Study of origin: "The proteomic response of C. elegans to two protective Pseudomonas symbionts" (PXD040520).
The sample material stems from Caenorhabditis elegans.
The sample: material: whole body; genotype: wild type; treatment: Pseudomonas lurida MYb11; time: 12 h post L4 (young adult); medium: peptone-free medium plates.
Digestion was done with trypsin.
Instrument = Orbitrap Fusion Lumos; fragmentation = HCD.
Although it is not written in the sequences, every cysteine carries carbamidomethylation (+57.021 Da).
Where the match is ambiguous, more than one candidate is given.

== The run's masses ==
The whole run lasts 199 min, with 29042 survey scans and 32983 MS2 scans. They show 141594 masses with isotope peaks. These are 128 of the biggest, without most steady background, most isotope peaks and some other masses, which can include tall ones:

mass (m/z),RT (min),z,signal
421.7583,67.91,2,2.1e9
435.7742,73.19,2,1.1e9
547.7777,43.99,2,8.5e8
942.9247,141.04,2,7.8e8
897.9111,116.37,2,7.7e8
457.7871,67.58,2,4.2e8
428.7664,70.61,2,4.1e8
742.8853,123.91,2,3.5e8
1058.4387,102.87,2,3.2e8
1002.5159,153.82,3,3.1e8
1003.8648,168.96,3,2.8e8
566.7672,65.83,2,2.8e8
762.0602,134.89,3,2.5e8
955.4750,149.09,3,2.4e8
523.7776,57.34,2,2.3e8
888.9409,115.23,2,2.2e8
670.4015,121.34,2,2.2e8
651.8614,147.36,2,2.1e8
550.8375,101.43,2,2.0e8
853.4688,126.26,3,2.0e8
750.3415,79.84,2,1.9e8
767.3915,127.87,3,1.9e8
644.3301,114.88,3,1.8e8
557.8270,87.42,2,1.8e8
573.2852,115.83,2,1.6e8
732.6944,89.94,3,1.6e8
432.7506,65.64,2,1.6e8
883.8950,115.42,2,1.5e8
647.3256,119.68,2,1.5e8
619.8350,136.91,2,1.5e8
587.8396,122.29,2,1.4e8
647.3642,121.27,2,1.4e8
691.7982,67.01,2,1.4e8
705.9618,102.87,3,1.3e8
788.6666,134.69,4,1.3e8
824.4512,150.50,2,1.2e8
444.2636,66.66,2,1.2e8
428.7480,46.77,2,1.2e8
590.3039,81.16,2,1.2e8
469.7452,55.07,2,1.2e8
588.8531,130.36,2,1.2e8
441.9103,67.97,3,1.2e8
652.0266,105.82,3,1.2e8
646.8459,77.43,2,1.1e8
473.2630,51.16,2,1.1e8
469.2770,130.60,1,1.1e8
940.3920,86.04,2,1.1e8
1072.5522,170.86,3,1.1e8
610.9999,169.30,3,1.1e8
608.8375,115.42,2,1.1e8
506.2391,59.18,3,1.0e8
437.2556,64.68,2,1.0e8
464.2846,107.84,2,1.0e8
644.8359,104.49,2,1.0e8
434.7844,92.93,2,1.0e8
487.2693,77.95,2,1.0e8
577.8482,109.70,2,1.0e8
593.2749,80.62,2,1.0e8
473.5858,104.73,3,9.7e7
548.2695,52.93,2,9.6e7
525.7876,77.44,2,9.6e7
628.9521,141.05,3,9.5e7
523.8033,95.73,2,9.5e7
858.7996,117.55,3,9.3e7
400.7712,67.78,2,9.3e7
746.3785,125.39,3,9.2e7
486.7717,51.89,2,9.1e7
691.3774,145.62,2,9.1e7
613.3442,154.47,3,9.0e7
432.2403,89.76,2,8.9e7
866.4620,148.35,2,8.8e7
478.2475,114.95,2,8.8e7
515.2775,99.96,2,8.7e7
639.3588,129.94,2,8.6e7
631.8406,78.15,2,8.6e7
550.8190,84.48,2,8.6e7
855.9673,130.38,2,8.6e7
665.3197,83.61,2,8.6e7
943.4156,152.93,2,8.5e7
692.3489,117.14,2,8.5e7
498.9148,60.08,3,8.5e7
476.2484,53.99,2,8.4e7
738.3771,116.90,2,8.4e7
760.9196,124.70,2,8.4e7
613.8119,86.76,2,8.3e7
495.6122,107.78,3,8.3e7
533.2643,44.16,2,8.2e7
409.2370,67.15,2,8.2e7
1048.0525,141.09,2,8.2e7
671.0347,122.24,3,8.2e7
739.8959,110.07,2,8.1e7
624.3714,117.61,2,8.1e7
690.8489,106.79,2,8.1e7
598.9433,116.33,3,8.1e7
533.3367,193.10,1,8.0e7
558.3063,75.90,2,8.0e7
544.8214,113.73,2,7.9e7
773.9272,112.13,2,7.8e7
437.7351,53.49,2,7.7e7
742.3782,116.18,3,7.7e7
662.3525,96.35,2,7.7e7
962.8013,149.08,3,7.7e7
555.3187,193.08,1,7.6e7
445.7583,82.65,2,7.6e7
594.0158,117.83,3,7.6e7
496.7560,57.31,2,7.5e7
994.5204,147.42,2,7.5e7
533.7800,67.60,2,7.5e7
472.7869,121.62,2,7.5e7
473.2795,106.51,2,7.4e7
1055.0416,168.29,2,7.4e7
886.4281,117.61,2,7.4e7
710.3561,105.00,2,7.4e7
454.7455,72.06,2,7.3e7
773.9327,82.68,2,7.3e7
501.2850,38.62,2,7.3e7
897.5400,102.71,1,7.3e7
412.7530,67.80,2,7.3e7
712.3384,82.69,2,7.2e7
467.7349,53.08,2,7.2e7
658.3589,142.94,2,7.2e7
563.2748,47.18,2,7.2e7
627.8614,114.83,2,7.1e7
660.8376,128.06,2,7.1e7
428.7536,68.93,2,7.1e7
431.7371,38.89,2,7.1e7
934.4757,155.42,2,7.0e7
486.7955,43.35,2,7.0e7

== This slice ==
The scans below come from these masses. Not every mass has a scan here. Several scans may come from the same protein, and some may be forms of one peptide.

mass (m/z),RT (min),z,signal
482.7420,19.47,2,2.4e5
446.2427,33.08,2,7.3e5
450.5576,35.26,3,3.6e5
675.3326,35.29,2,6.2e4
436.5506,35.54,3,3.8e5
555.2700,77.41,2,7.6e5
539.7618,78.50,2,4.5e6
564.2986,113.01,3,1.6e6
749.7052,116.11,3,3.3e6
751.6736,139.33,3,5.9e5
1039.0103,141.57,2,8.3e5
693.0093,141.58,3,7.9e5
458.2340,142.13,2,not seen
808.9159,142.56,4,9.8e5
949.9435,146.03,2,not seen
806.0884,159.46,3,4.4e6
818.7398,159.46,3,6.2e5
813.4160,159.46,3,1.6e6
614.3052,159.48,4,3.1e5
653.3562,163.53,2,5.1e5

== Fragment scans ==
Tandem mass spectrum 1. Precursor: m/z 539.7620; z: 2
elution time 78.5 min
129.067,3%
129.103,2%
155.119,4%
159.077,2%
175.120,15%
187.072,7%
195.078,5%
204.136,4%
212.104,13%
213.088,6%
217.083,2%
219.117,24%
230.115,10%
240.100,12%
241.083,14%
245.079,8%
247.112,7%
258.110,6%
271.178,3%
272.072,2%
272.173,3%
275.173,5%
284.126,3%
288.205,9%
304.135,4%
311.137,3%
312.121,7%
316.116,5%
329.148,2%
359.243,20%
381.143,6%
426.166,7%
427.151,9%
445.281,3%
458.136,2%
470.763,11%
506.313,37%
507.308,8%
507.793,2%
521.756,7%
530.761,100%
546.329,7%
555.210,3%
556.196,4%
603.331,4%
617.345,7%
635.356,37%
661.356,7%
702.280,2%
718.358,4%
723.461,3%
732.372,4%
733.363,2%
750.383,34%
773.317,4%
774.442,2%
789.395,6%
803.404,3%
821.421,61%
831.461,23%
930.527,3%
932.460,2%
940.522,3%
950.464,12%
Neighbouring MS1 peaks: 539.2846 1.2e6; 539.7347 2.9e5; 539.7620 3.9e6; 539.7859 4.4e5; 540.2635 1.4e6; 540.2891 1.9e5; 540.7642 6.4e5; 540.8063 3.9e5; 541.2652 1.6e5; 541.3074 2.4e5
Fragment assignments: 175.12 [y(1)], 288.21 [y(2)], 359.24 [y(3)], 506.31 [y(4)], 635.36 [y(5)], 750.38 [y(6)], 821.42 [y(7)], 950.46 [y(8)], 258.11 [b(2)], 329.15 [b(3)], 271.18 [y(2)-NH3], 617.35 [y(5)-H2O], 732.37 [y(6)-H2O], 733.36 [y(6)-NH3], 803.40 [y(7)-H2O], 932.46 [y(8)-H2O], 240.10 [b(2)-H2O], 241.08 [b(2)-NH3], 311.14 [b(3)-H2O], 312.12 [b(3)-NH3], 426.17 [b(4)-H2O], 427.15 [b(4)-NH3], 555.21 [b(5)-H2O], 556.20 [b(5)-NH3], 702.28 [b(6)-H2O], 773.32 [b(7)-H2O], 230.12 [a(2)], 530.76 [parent-H2O²⁺], 159.08 [AD-CO internal], 187.07 [AD internal], 217.08 [DE-CO internal], 245.08 [DE internal], 316.12 [EAD internal]
Putative IDs:
1. QEADEFALR (confidence 99%)
From: 3-ketoacyl-CoA thiolase, mitochondrial (acaa-2, O45552)

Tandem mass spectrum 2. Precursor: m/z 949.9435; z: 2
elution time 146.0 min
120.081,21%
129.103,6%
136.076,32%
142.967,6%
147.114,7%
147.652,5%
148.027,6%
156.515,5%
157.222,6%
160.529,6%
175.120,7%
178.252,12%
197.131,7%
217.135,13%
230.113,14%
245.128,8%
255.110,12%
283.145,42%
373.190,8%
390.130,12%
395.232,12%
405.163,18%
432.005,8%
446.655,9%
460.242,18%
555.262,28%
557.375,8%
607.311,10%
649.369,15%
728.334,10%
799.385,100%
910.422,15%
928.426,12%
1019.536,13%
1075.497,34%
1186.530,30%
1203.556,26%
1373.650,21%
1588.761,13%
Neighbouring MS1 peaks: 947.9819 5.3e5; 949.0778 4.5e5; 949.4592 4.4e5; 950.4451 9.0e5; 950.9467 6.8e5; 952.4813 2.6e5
Fragment assignments: 147.11 [y(1)], 395.23 [y(3)], 555.26 [y(4)], 799.39 [y(6)], 928.43 [y(7)], 1075.50 [y(8)], 1203.56 [y(9)], 1373.65 [y(11)], 1588.76 [y(14)], 129.10 [y(1)-H2O], 910.42 [y(7)-H2O], 1186.53 [y(9)-NH3], 283.15 [a(2)], 217.14 [PF-CO internal], 245.13 [PF internal], 405.16 [PFC internal], 120.08 [immonium F], 136.08 [immonium Y]
Putative IDs:
1. FYGGTGIQFEPFCFTK (confidence 99%)
From: V-type proton ATPase 116 kDa subunit a 3 (vha-6, G5EGP4)

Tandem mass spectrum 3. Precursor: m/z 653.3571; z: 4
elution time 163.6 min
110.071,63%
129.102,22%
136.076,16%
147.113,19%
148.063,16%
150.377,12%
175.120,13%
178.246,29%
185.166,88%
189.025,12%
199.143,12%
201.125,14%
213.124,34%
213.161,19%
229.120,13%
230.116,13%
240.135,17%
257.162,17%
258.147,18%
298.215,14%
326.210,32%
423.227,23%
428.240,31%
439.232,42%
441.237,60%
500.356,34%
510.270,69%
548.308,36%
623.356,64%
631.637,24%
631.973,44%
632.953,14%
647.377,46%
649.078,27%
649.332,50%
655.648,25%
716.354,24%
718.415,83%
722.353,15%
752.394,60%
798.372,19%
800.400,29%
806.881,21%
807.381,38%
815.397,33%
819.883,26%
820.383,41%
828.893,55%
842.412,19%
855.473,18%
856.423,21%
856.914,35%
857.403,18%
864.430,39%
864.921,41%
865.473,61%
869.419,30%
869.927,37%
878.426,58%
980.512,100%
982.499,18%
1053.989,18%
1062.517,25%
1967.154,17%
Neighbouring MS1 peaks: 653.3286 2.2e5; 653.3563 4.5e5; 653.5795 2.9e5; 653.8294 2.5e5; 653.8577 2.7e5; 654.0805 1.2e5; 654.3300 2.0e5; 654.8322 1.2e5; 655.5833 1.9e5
Fragment assignments: no ion series assigned
Putative IDs: unidentified

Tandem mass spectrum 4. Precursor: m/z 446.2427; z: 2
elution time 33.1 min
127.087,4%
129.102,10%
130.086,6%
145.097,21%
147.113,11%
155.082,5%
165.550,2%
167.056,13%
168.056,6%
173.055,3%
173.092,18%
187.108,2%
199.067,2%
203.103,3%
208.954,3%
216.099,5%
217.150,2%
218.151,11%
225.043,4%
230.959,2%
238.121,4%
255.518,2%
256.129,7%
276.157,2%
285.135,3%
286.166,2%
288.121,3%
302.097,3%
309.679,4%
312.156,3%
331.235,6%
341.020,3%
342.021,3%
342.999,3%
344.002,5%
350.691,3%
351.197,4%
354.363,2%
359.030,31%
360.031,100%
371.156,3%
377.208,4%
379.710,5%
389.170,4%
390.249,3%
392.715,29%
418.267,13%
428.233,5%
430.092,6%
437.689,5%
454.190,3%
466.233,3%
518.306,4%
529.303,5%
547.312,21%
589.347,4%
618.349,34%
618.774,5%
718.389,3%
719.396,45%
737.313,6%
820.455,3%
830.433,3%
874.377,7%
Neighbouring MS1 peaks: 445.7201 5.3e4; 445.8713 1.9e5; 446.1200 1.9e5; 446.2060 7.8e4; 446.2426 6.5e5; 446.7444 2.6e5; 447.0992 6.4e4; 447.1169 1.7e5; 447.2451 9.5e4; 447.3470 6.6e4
Fragment assignments: 147.11 [y(1)], 218.15 [y(2)], 331.24 [y(3)], 418.27 [y(4)], 547.31 [y(5)], 618.35 [y(6)], 309.68 [y(6)²⁺], 719.40 [y(7)], 173.09 [b(2)], 129.10 [y(1)-H2O], 130.09 [y(1)-NH3], 529.30 [y(5)-H2O], 351.20 [y(7)-H2O²⁺], 155.08 [b(2)-H2O], 256.13 [b(3)-H2O], 145.10 [a(2)], 288.12 [AES internal], 389.17 [TAES internal]
Putative IDs:
1. ATTAESLAK (confidence 99%)
From: 3-ketoacyl-CoA thiolase, mitochondrial (acaa-2, O45552)

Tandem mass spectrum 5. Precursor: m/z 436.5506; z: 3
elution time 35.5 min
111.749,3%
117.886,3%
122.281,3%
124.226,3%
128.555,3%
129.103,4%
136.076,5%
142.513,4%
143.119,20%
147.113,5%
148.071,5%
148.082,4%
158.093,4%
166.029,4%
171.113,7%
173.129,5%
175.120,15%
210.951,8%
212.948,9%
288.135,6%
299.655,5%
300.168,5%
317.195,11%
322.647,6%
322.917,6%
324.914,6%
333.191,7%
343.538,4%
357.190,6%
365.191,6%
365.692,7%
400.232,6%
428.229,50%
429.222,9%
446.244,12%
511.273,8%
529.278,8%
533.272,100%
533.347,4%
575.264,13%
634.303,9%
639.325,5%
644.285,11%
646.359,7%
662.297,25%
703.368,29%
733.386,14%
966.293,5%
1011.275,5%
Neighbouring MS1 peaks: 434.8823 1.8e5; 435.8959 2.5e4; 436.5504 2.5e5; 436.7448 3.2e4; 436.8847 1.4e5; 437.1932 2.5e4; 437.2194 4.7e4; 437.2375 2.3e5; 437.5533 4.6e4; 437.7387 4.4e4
Fragment assignments: 175.12 [y(1)], 317.20 [y(3)], 446.24 [y(4)], 533.27 [y(5)], 646.36 [y(6)], 733.39 [y(7)], 357.19 [b(3)], 428.23 [b(4)], 575.26 [b(5)], 288.14 [b(5)²⁺], 662.30 [b(6)], 158.09 [y(1)-NH3], 300.17 [y(3)-NH3], 644.29 [b(6)-H2O], 322.65 [b(6)-H2O²⁺], 400.23 [a(4)], 634.30 [a(6)]
Putative IDs:
1. REAAM[+15.9949]SISEAAR (confidence 99%)
From: V-type proton ATPase 116 kDa subunit a 3 (vha-6, G5EGP4)

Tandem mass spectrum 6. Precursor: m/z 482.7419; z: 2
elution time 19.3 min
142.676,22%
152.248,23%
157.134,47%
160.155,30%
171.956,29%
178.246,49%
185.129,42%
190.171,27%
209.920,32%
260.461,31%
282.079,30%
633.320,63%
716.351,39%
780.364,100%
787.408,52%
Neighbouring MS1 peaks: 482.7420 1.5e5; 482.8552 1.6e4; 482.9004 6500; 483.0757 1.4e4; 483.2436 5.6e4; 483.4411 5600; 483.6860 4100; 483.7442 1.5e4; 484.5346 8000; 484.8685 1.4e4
Fragment assignments: 633.32 [y(6)], 780.36 [y(7)], 185.13 [b(2)], 157.13 [a(2)]
Putative IDs:
1. LAM[+15.9949]GQTAEK (confidence 90%)
From: 3-ketoacyl-CoA thiolase, mitochondrial (acaa-2, O45552)

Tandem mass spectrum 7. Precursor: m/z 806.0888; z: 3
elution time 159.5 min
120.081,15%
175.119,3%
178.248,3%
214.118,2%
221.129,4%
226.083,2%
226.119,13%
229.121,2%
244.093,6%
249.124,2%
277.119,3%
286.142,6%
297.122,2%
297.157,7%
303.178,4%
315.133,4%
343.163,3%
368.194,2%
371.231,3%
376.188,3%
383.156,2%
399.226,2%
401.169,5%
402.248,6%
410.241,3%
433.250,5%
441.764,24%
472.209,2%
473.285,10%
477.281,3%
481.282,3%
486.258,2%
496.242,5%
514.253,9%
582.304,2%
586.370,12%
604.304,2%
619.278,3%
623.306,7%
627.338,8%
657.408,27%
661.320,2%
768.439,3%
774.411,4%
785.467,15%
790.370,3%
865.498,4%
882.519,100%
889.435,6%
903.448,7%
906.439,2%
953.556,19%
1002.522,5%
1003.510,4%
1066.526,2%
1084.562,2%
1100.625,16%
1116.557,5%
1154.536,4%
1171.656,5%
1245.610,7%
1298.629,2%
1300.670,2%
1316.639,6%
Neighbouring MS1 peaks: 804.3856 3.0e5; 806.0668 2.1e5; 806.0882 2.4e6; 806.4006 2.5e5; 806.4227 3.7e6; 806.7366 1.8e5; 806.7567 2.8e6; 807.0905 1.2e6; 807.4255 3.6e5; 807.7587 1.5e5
Fragment assignments: 175.12 [y(1)], 303.18 [y(2)], 402.25 [y(3)], 473.29 [y(4)], 586.37 [y(5)], 657.41 [y(6)], 785.47 [y(7)], 882.52 [y(8)], 441.76 [y(8)²⁺], 953.56 [y(9)], 477.28 [y(9)²⁺], 1100.63 [y(10)], 1171.66 [y(11)], 286.14 [b(3)], 399.23 [b(4)], 514.25 [b(5)], 627.34 [b(6)], 774.41 [b(7)], 903.45 [b(8)], 1002.52 [b(9)], 1116.56 [b(10)], 1245.61 [b(11)], 1316.64 [b(12)], 768.44 [y(7)-NH3], 865.50 [y(8)-NH3], 433.25 [y(8)-NH3²⁺], 496.24 [b(5)-H2O], 1298.63 [b(12)-H2O], 371.23 [a(4)], 486.26 [a(5)], 214.12 [VN internal], 226.08 [NE-H2O internal], 226.12 [PQ internal], 229.12 [DI internal], 244.09 [NE internal], 249.12 [FE-CO internal], 277.12 [FE internal], 297.12 [NEA-H2O internal], 297.16 [APQ internal], 315.13 [NEA internal], 343.16 [EVN internal], 368.19 [APQA internal], 376.19 [DIF internal], 401.17 [GDID internal], 410.24 [PQAL internal], 472.21 [EVNE internal], 481.28 [PQALA internal], 120.08 [immonium F]
Putative IDs:
1. IGDIDIFEVNEAFAPQALAVQR (confidence 99%)
From: 3-ketoacyl-CoA thiolase, mitochondrial (acaa-2, O45552)

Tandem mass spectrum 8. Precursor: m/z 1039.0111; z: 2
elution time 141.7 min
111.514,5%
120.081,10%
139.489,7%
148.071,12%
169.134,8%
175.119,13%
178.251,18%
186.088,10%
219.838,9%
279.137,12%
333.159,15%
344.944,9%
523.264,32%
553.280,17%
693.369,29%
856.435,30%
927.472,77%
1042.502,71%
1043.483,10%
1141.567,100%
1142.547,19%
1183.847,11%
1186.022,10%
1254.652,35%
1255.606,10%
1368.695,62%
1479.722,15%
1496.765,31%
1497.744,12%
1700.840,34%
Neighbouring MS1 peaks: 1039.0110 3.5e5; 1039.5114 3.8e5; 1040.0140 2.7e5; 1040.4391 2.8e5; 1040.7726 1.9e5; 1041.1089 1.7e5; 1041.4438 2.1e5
Fragment assignments: 175.12 [y(1)], 523.26 [y(4)], 693.37 [y(6)], 856.44 [y(7)], 927.47 [y(8)], 1042.50 [y(9)], 1141.57 [y(10)], 1254.65 [y(11)], 1368.70 [y(12)], 1496.77 [y(13)], 1700.84 [y(15)], 1479.72 [y(13)-NH3], 186.09 [QG internal], 333.16 [QGF internal], 120.08 [immonium F]
Putative IDs:
1. FTQGFQNIVDAYGIANYR (confidence 99%)
From: V-type proton ATPase 116 kDa subunit a 3 (vha-6, G5EGP4)

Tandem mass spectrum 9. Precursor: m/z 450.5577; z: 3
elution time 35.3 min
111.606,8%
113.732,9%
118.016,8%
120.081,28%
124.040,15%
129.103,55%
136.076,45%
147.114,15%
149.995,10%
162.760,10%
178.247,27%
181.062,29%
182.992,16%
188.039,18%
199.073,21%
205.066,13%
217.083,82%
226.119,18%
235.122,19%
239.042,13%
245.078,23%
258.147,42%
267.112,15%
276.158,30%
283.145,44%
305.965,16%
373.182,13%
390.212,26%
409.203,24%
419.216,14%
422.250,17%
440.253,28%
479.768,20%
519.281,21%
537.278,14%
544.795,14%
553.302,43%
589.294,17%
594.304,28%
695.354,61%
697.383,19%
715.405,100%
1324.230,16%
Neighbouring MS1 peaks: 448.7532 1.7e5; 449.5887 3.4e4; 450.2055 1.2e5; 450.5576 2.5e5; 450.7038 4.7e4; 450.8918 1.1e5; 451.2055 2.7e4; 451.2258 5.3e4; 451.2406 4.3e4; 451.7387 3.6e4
Fragment assignments: 147.11 [y(1)], 276.16 [y(2)], 519.28 [y(4)], 715.41 [y(6)], 422.25 [y(7)²⁺], 479.77 [y(8)²⁺], 553.30 [y(9)²⁺], 245.08 [b(2)], 129.10 [y(1)-H2O], 258.15 [y(2)-H2O], 217.08 [a(2)], 440.25 [DKPV internal], 120.08 [immonium F]
Putative IDs:
1. DEFDKPVKDEK (confidence 99%)
From: V-type proton ATPase 116 kDa subunit a 3 (vha-6, G5EGP4)

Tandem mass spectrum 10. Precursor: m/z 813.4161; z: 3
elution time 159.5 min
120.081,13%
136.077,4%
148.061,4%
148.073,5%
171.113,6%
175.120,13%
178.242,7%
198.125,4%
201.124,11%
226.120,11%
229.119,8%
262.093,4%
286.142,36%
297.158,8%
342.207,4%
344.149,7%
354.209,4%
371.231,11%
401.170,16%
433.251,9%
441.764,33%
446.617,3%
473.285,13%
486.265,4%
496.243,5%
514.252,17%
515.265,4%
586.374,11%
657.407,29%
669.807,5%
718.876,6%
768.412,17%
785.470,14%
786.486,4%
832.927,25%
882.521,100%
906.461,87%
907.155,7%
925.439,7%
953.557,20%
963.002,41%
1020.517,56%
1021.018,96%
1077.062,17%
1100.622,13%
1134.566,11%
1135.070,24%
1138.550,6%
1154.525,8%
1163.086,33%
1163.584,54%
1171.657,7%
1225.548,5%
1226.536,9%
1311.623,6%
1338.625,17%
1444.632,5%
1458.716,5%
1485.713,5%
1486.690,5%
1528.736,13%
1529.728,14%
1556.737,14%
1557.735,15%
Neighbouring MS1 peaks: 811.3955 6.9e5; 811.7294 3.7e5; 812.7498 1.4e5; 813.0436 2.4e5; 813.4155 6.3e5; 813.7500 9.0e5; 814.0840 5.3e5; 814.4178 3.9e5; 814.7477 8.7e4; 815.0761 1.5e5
Against scan 7, the neutral mass is about 21.98 Da heavier. The peaks in common include that scan's y(5), y(6), y(7), y(8), y(8)²⁺, y(9), y(10) and y(11). Shifted by that mass: scan 7's b(12) to 1338.63.
Fragment assignments: 175.12 [y(1)], 473.29 [y(4)], 586.37 [y(5)], 657.41 [y(6)], 785.47 [y(7)], 882.52 [y(8)], 441.76 [y(8)²⁺], 953.56 [y(9)], 1100.62 [y(10)], 1171.66 [y(11)], 718.88 [y(13)²⁺], 768.41 [y(14)²⁺], 832.93 [y(15)²⁺], 906.46 [y(16)²⁺], 963.00 [y(17)²⁺], 1020.52 [y(18)²⁺], 1077.06 [y(19)²⁺], 1134.57 [y(20)²⁺], 1163.09 [y(21)²⁺], 171.11 [b(2)], 286.14 [b(3)], 514.25 [b(5)], 1338.63 [b(12)], 1485.71 [b(13)], 1556.74 [b(14)], 433.25 [y(8)-NH3²⁺], 496.24 [b(5)-H2O], 1528.74 [a(14)], 198.13 [PQ-CO internal], 201.12 [DI-CO internal], 226.12 [PQ internal], 229.12 [DI internal], 297.16 [APQ internal], 342.21 [IDI internal], 344.15 [DID internal], 401.17 [GDID internal], 120.08 [immonium F], 1021.02 [y(18)²⁺ M+1], 1135.07 [y(20)²⁺ M+1], 1163.58 [y(21)²⁺ M+1], 1529.73 [a(14) M+1], 1557.74 [b(14) M+1]
Putative IDs:
1. IGDIDIFEVNEAFAPQALAVQR with a sodium ion in place of a proton (+21.982 Da); the site is not settled (confidence 90%)
From: 3-ketoacyl-CoA thiolase, mitochondrial (acaa-2, O45552)

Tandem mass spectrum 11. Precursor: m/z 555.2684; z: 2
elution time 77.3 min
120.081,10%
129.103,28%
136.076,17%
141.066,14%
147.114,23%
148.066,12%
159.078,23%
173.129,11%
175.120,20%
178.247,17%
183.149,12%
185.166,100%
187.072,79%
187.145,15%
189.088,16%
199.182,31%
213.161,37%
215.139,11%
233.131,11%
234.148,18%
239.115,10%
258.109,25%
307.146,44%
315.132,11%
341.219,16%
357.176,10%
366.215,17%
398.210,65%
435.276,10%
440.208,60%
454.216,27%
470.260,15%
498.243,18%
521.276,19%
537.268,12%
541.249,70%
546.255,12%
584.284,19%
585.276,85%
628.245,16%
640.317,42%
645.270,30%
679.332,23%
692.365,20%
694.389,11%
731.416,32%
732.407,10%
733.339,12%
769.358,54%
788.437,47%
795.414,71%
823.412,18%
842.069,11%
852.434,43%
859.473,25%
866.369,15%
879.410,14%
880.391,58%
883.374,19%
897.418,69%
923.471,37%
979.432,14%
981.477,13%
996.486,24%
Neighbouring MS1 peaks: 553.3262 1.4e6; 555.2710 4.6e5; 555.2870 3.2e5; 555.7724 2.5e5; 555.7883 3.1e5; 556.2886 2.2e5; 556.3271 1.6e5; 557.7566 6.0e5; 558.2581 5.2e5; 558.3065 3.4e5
Fragment assignments: 147.11 [y(1)], 498.24 [y(4)], 585.28 [y(5)], 795.41 [y(7)], 398.21 [y(7)²⁺], 852.43 [y(8)], 923.47 [y(9)], 187.07 [b(2)], 258.11 [b(3)], 315.13 [b(4)], 129.10 [y(1)-H2O], 521.28 [y(5)-CH4SO], 731.42 [y(7)-CH4SO], 788.44 [y(8)-CH4SO], 859.47 [y(9)-CH4SO], 159.08 [a(2)], 120.08 [immonium F]
Putative IDs:
1. GEAGPISFGM[+15.9949]K (confidence 99%)
From: V-type proton ATPase 116 kDa subunit a 3 (vha-6, G5EGP4)
Likely also present: LVQEVSFCK (2+), giving 213.16 [b(2)], 307.15 [y(2)], 341.22 [b(3)], 454.22 [y(3)], 470.26 [b(4)], 541.25 [y(4)], 640.32 [y(5)], 769.36 [y(6)], 897.42 [y(7)], 996.49 [y(8)]

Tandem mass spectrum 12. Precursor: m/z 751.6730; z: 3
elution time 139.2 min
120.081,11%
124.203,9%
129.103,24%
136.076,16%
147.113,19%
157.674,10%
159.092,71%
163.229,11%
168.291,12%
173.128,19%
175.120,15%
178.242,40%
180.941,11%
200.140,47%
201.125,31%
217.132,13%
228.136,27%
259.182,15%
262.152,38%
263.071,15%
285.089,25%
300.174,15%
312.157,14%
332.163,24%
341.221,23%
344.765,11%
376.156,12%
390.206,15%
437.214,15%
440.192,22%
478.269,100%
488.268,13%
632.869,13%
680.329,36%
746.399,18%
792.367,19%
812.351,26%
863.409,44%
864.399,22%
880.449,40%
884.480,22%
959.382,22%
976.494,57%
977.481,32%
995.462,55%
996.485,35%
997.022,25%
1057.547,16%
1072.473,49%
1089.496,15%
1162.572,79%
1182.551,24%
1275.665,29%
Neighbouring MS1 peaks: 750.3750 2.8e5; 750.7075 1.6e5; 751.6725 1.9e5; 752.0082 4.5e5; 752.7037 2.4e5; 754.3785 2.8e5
Fragment assignments: 147.11 [y(1)], 478.27 [y(4)], 680.33 [y(6)], 880.45 [y(8)], 995.46 [y(9)], 812.35 [b(6)], 959.38 [b(7)], 1072.47 [b(8)], 129.10 [y(1)-H2O], 200.14 [y(2)-H2O], 201.13 [y(2)-NH3], 332.16 [PYA internal], 376.16 [DM[+15.9949]L internal], 120.08 [immonium F], 136.08 [immonium Y], 159.09 [immonium W]
Putative IDs:
1. KYEFEDM[+15.9949]LWDSLSDPYAK (confidence 90%)
From: 3-ketoacyl-CoA thiolase, mitochondrial (acaa-2, O45552)

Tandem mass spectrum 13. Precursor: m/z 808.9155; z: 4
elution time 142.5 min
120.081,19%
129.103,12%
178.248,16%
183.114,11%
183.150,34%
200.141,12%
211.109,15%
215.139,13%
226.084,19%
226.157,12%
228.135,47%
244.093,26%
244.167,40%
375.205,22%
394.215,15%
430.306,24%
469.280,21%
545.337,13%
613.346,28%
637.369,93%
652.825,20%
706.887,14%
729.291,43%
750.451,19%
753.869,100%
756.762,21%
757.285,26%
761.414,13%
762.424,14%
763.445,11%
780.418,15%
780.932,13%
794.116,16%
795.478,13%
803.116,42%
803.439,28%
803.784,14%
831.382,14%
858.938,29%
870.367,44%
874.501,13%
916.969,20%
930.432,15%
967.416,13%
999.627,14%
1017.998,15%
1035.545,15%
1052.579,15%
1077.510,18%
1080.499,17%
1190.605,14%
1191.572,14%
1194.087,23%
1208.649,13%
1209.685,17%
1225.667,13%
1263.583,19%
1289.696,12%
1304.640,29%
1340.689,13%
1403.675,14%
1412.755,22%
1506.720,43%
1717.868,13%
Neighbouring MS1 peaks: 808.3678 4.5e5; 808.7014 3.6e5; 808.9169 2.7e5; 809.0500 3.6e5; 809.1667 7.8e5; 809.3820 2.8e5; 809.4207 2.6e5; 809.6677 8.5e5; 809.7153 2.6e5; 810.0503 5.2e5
Fragment assignments: 244.17 [y(2)], 469.28 [y(4)], 637.37 [y(6)], 750.45 [y(7)], 1506.72 [y(13)], 753.87 [y(13)²⁺], 858.94 [y(15)²⁺], 228.14 [b(2)], 375.21 [b(3)], 1304.64 [b(11)], 652.83 [b(11)²⁺], 129.10 [y(1)-H2O], 226.16 [y(2)-H2O], 211.11 [b(2)-NH3], 200.14 [a(2)], 757.29 [PDYDEH internal], 120.08 [immonium F]
Putative IDs:
1. INFVEDEITKDLVPIPDYDEHIPAPQPK (confidence 90%)
From: V-type proton ATPase 116 kDa subunit a 3 (vha-6, G5EGP4)

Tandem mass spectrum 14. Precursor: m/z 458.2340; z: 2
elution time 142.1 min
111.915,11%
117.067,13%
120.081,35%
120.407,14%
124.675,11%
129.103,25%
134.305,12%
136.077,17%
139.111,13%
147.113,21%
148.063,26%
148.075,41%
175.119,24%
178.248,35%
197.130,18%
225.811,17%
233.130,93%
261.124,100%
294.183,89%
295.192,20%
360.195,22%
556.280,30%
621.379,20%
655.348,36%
Fragment assignments: no ion series assigned
Putative IDs: no reliable match

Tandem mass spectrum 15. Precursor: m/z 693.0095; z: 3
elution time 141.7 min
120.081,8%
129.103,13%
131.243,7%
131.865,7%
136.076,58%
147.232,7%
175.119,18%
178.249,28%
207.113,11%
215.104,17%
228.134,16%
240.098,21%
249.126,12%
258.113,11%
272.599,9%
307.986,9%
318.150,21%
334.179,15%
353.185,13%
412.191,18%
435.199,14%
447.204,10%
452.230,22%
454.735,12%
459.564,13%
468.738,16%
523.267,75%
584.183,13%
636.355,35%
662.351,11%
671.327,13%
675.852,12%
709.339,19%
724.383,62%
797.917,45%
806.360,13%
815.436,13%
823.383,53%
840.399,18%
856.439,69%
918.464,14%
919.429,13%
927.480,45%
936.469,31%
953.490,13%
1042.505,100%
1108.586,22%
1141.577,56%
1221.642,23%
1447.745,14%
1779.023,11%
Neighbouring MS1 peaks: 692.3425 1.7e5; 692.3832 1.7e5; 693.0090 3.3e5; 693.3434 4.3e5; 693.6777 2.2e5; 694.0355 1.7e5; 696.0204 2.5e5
Same neutral mass as scan 8, in a different charge state and at about the same time. The peaks in common include that scan's y(1), y(4), y(7), y(8), y(9) and y(10).
Fragment assignments: 175.12 [y(1)], 452.23 [y(3)], 523.27 [y(4)], 636.36 [y(5)], 856.44 [y(7)], 927.48 [y(8)], 1042.51 [y(9)], 1141.58 [y(10)], 249.13 [b(2)], 709.34 [b(6)], 823.38 [b(7)], 936.47 [b(8)], 675.85 [y(12)-H2O²⁺], 806.36 [b(7)-NH3], 918.46 [b(8)-H2O], 215.10 [VD internal], 334.18 [YGI internal], 447.20 [GFQN internal], 120.08 [immonium F], 136.08 [immonium Y]
Putative IDs:
1. FTQGFQNIVDAYGIANYR (confidence 99%)
From: V-type proton ATPase 116 kDa subunit a 3 (vha-6, G5EGP4)

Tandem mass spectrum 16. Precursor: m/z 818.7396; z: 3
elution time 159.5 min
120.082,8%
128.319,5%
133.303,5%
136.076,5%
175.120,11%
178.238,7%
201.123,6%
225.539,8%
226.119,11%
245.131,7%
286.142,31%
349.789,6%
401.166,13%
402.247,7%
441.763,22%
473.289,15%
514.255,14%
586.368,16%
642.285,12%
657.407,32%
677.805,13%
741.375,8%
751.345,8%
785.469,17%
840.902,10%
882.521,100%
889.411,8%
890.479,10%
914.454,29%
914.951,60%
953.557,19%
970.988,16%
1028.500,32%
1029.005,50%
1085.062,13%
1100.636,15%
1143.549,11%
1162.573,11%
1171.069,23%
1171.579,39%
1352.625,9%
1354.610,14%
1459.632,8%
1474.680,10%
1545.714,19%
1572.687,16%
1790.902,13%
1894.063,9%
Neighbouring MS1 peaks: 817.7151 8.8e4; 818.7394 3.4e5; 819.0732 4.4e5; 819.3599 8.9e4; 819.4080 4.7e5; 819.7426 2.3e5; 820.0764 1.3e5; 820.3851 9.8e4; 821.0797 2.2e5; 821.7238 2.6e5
Against scan 7, the neutral mass is about 37.95 Da heavier. Shared peaks include scan 7's y(4), y(5), y(6), y(7), y(8), y(8)²⁺, y(9) and y(10). Moved by the same mass: scan 7's b(12) to 1354.61.
Fragment assignments: 175.12 [y(1)], 402.25 [y(3)], 473.29 [y(4)], 586.37 [y(5)], 657.41 [y(6)], 785.47 [y(7)], 882.52 [y(8)], 441.76 [y(8)²⁺], 953.56 [y(9)], 1100.64 [y(10)], 840.90 [y(15)²⁺], 914.45 [y(16)²⁺], 970.99 [y(17)²⁺], 1028.50 [y(18)²⁺], 1085.06 [y(19)²⁺], 1171.07 [y(21)²⁺], 286.14 [b(3)], 514.26 [b(5)], 1354.61 [b(12)], 1572.69 [b(14)], 1162.57 [y(21)-NH3²⁺], 226.12 [PQ internal], 120.08 [immonium F], 914.95 [y(16)²⁺ M+1], 1029.01 [y(18)²⁺ M+1], 1171.58 [y(21)²⁺ M+1]
Putative IDs:
1. IGDIDIFEVNEAFAPQALAVQR and a potassium ion in place of a proton (+37.956 Da), position not fixed by the fragments (confidence 90%)
From: 3-ketoacyl-CoA thiolase, mitochondrial (acaa-2, O45552)

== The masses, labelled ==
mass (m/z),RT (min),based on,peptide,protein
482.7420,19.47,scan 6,LAM[+15.9949]GQTAEK,acaa-2
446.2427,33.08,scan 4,ATTAESLAK,acaa-2
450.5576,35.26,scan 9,DEFDKPVKDEK,vha-6
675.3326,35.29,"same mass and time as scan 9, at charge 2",DEFDKPVKDEK,vha-6
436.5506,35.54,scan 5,REAAM[+15.9949]SISEAAR,vha-6
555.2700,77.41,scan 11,GEAGPISFGM[+15.9949]K,vha-6
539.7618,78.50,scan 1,QEADEFALR,acaa-2
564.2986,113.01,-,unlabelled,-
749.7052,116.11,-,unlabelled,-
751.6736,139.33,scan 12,KYEFEDM[+15.9949]LWDSLSDPYAK,acaa-2
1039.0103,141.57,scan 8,FTQGFQNIVDAYGIANYR,vha-6
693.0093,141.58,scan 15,FTQGFQNIVDAYGIANYR,vha-6
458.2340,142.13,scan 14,unlabelled,-
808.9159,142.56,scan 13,INFVEDEITKDLVPIPDYDEHIPAPQPK,vha-6
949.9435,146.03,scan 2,FYGGTGIQFEPFCFTK,vha-6
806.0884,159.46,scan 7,IGDIDIFEVNEAFAPQALAVQR,acaa-2
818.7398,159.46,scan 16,IGDIDIFEVNEAFAPQALAVQR + a potassium ion in place of a proton (+37.956 Da) (site open),acaa-2
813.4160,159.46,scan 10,IGDIDIFEVNEAFAPQALAVQR + a sodium ion in place of a proton (+21.982 Da) (site open),acaa-2
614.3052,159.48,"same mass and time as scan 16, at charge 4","IGDIDIFEVNEAFAPQALAVQR plus a potassium ion in place of a proton (+37.956 Da), site not determined",acaa-2
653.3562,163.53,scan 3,unlabelled,-

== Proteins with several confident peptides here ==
- Scans 1, 4, 6, 7, 10, 12 and 16: 5 peptides of 3-ketoacyl-CoA thiolase, mitochondrial (acaa-2, O45552). These scans cover residues 140-166, 176-184, 224-232 and 309-330 of its 394 residues.
- Scans 2, 5, 8, 9, 11, 13 and 15: 6 peptides of V-type proton ATPase 116 kDa subunit a 3 (vha-6, G5EGP4). These scans cover residues 65-92, 145-178, 381-398 and 840-855 of its 865 residues.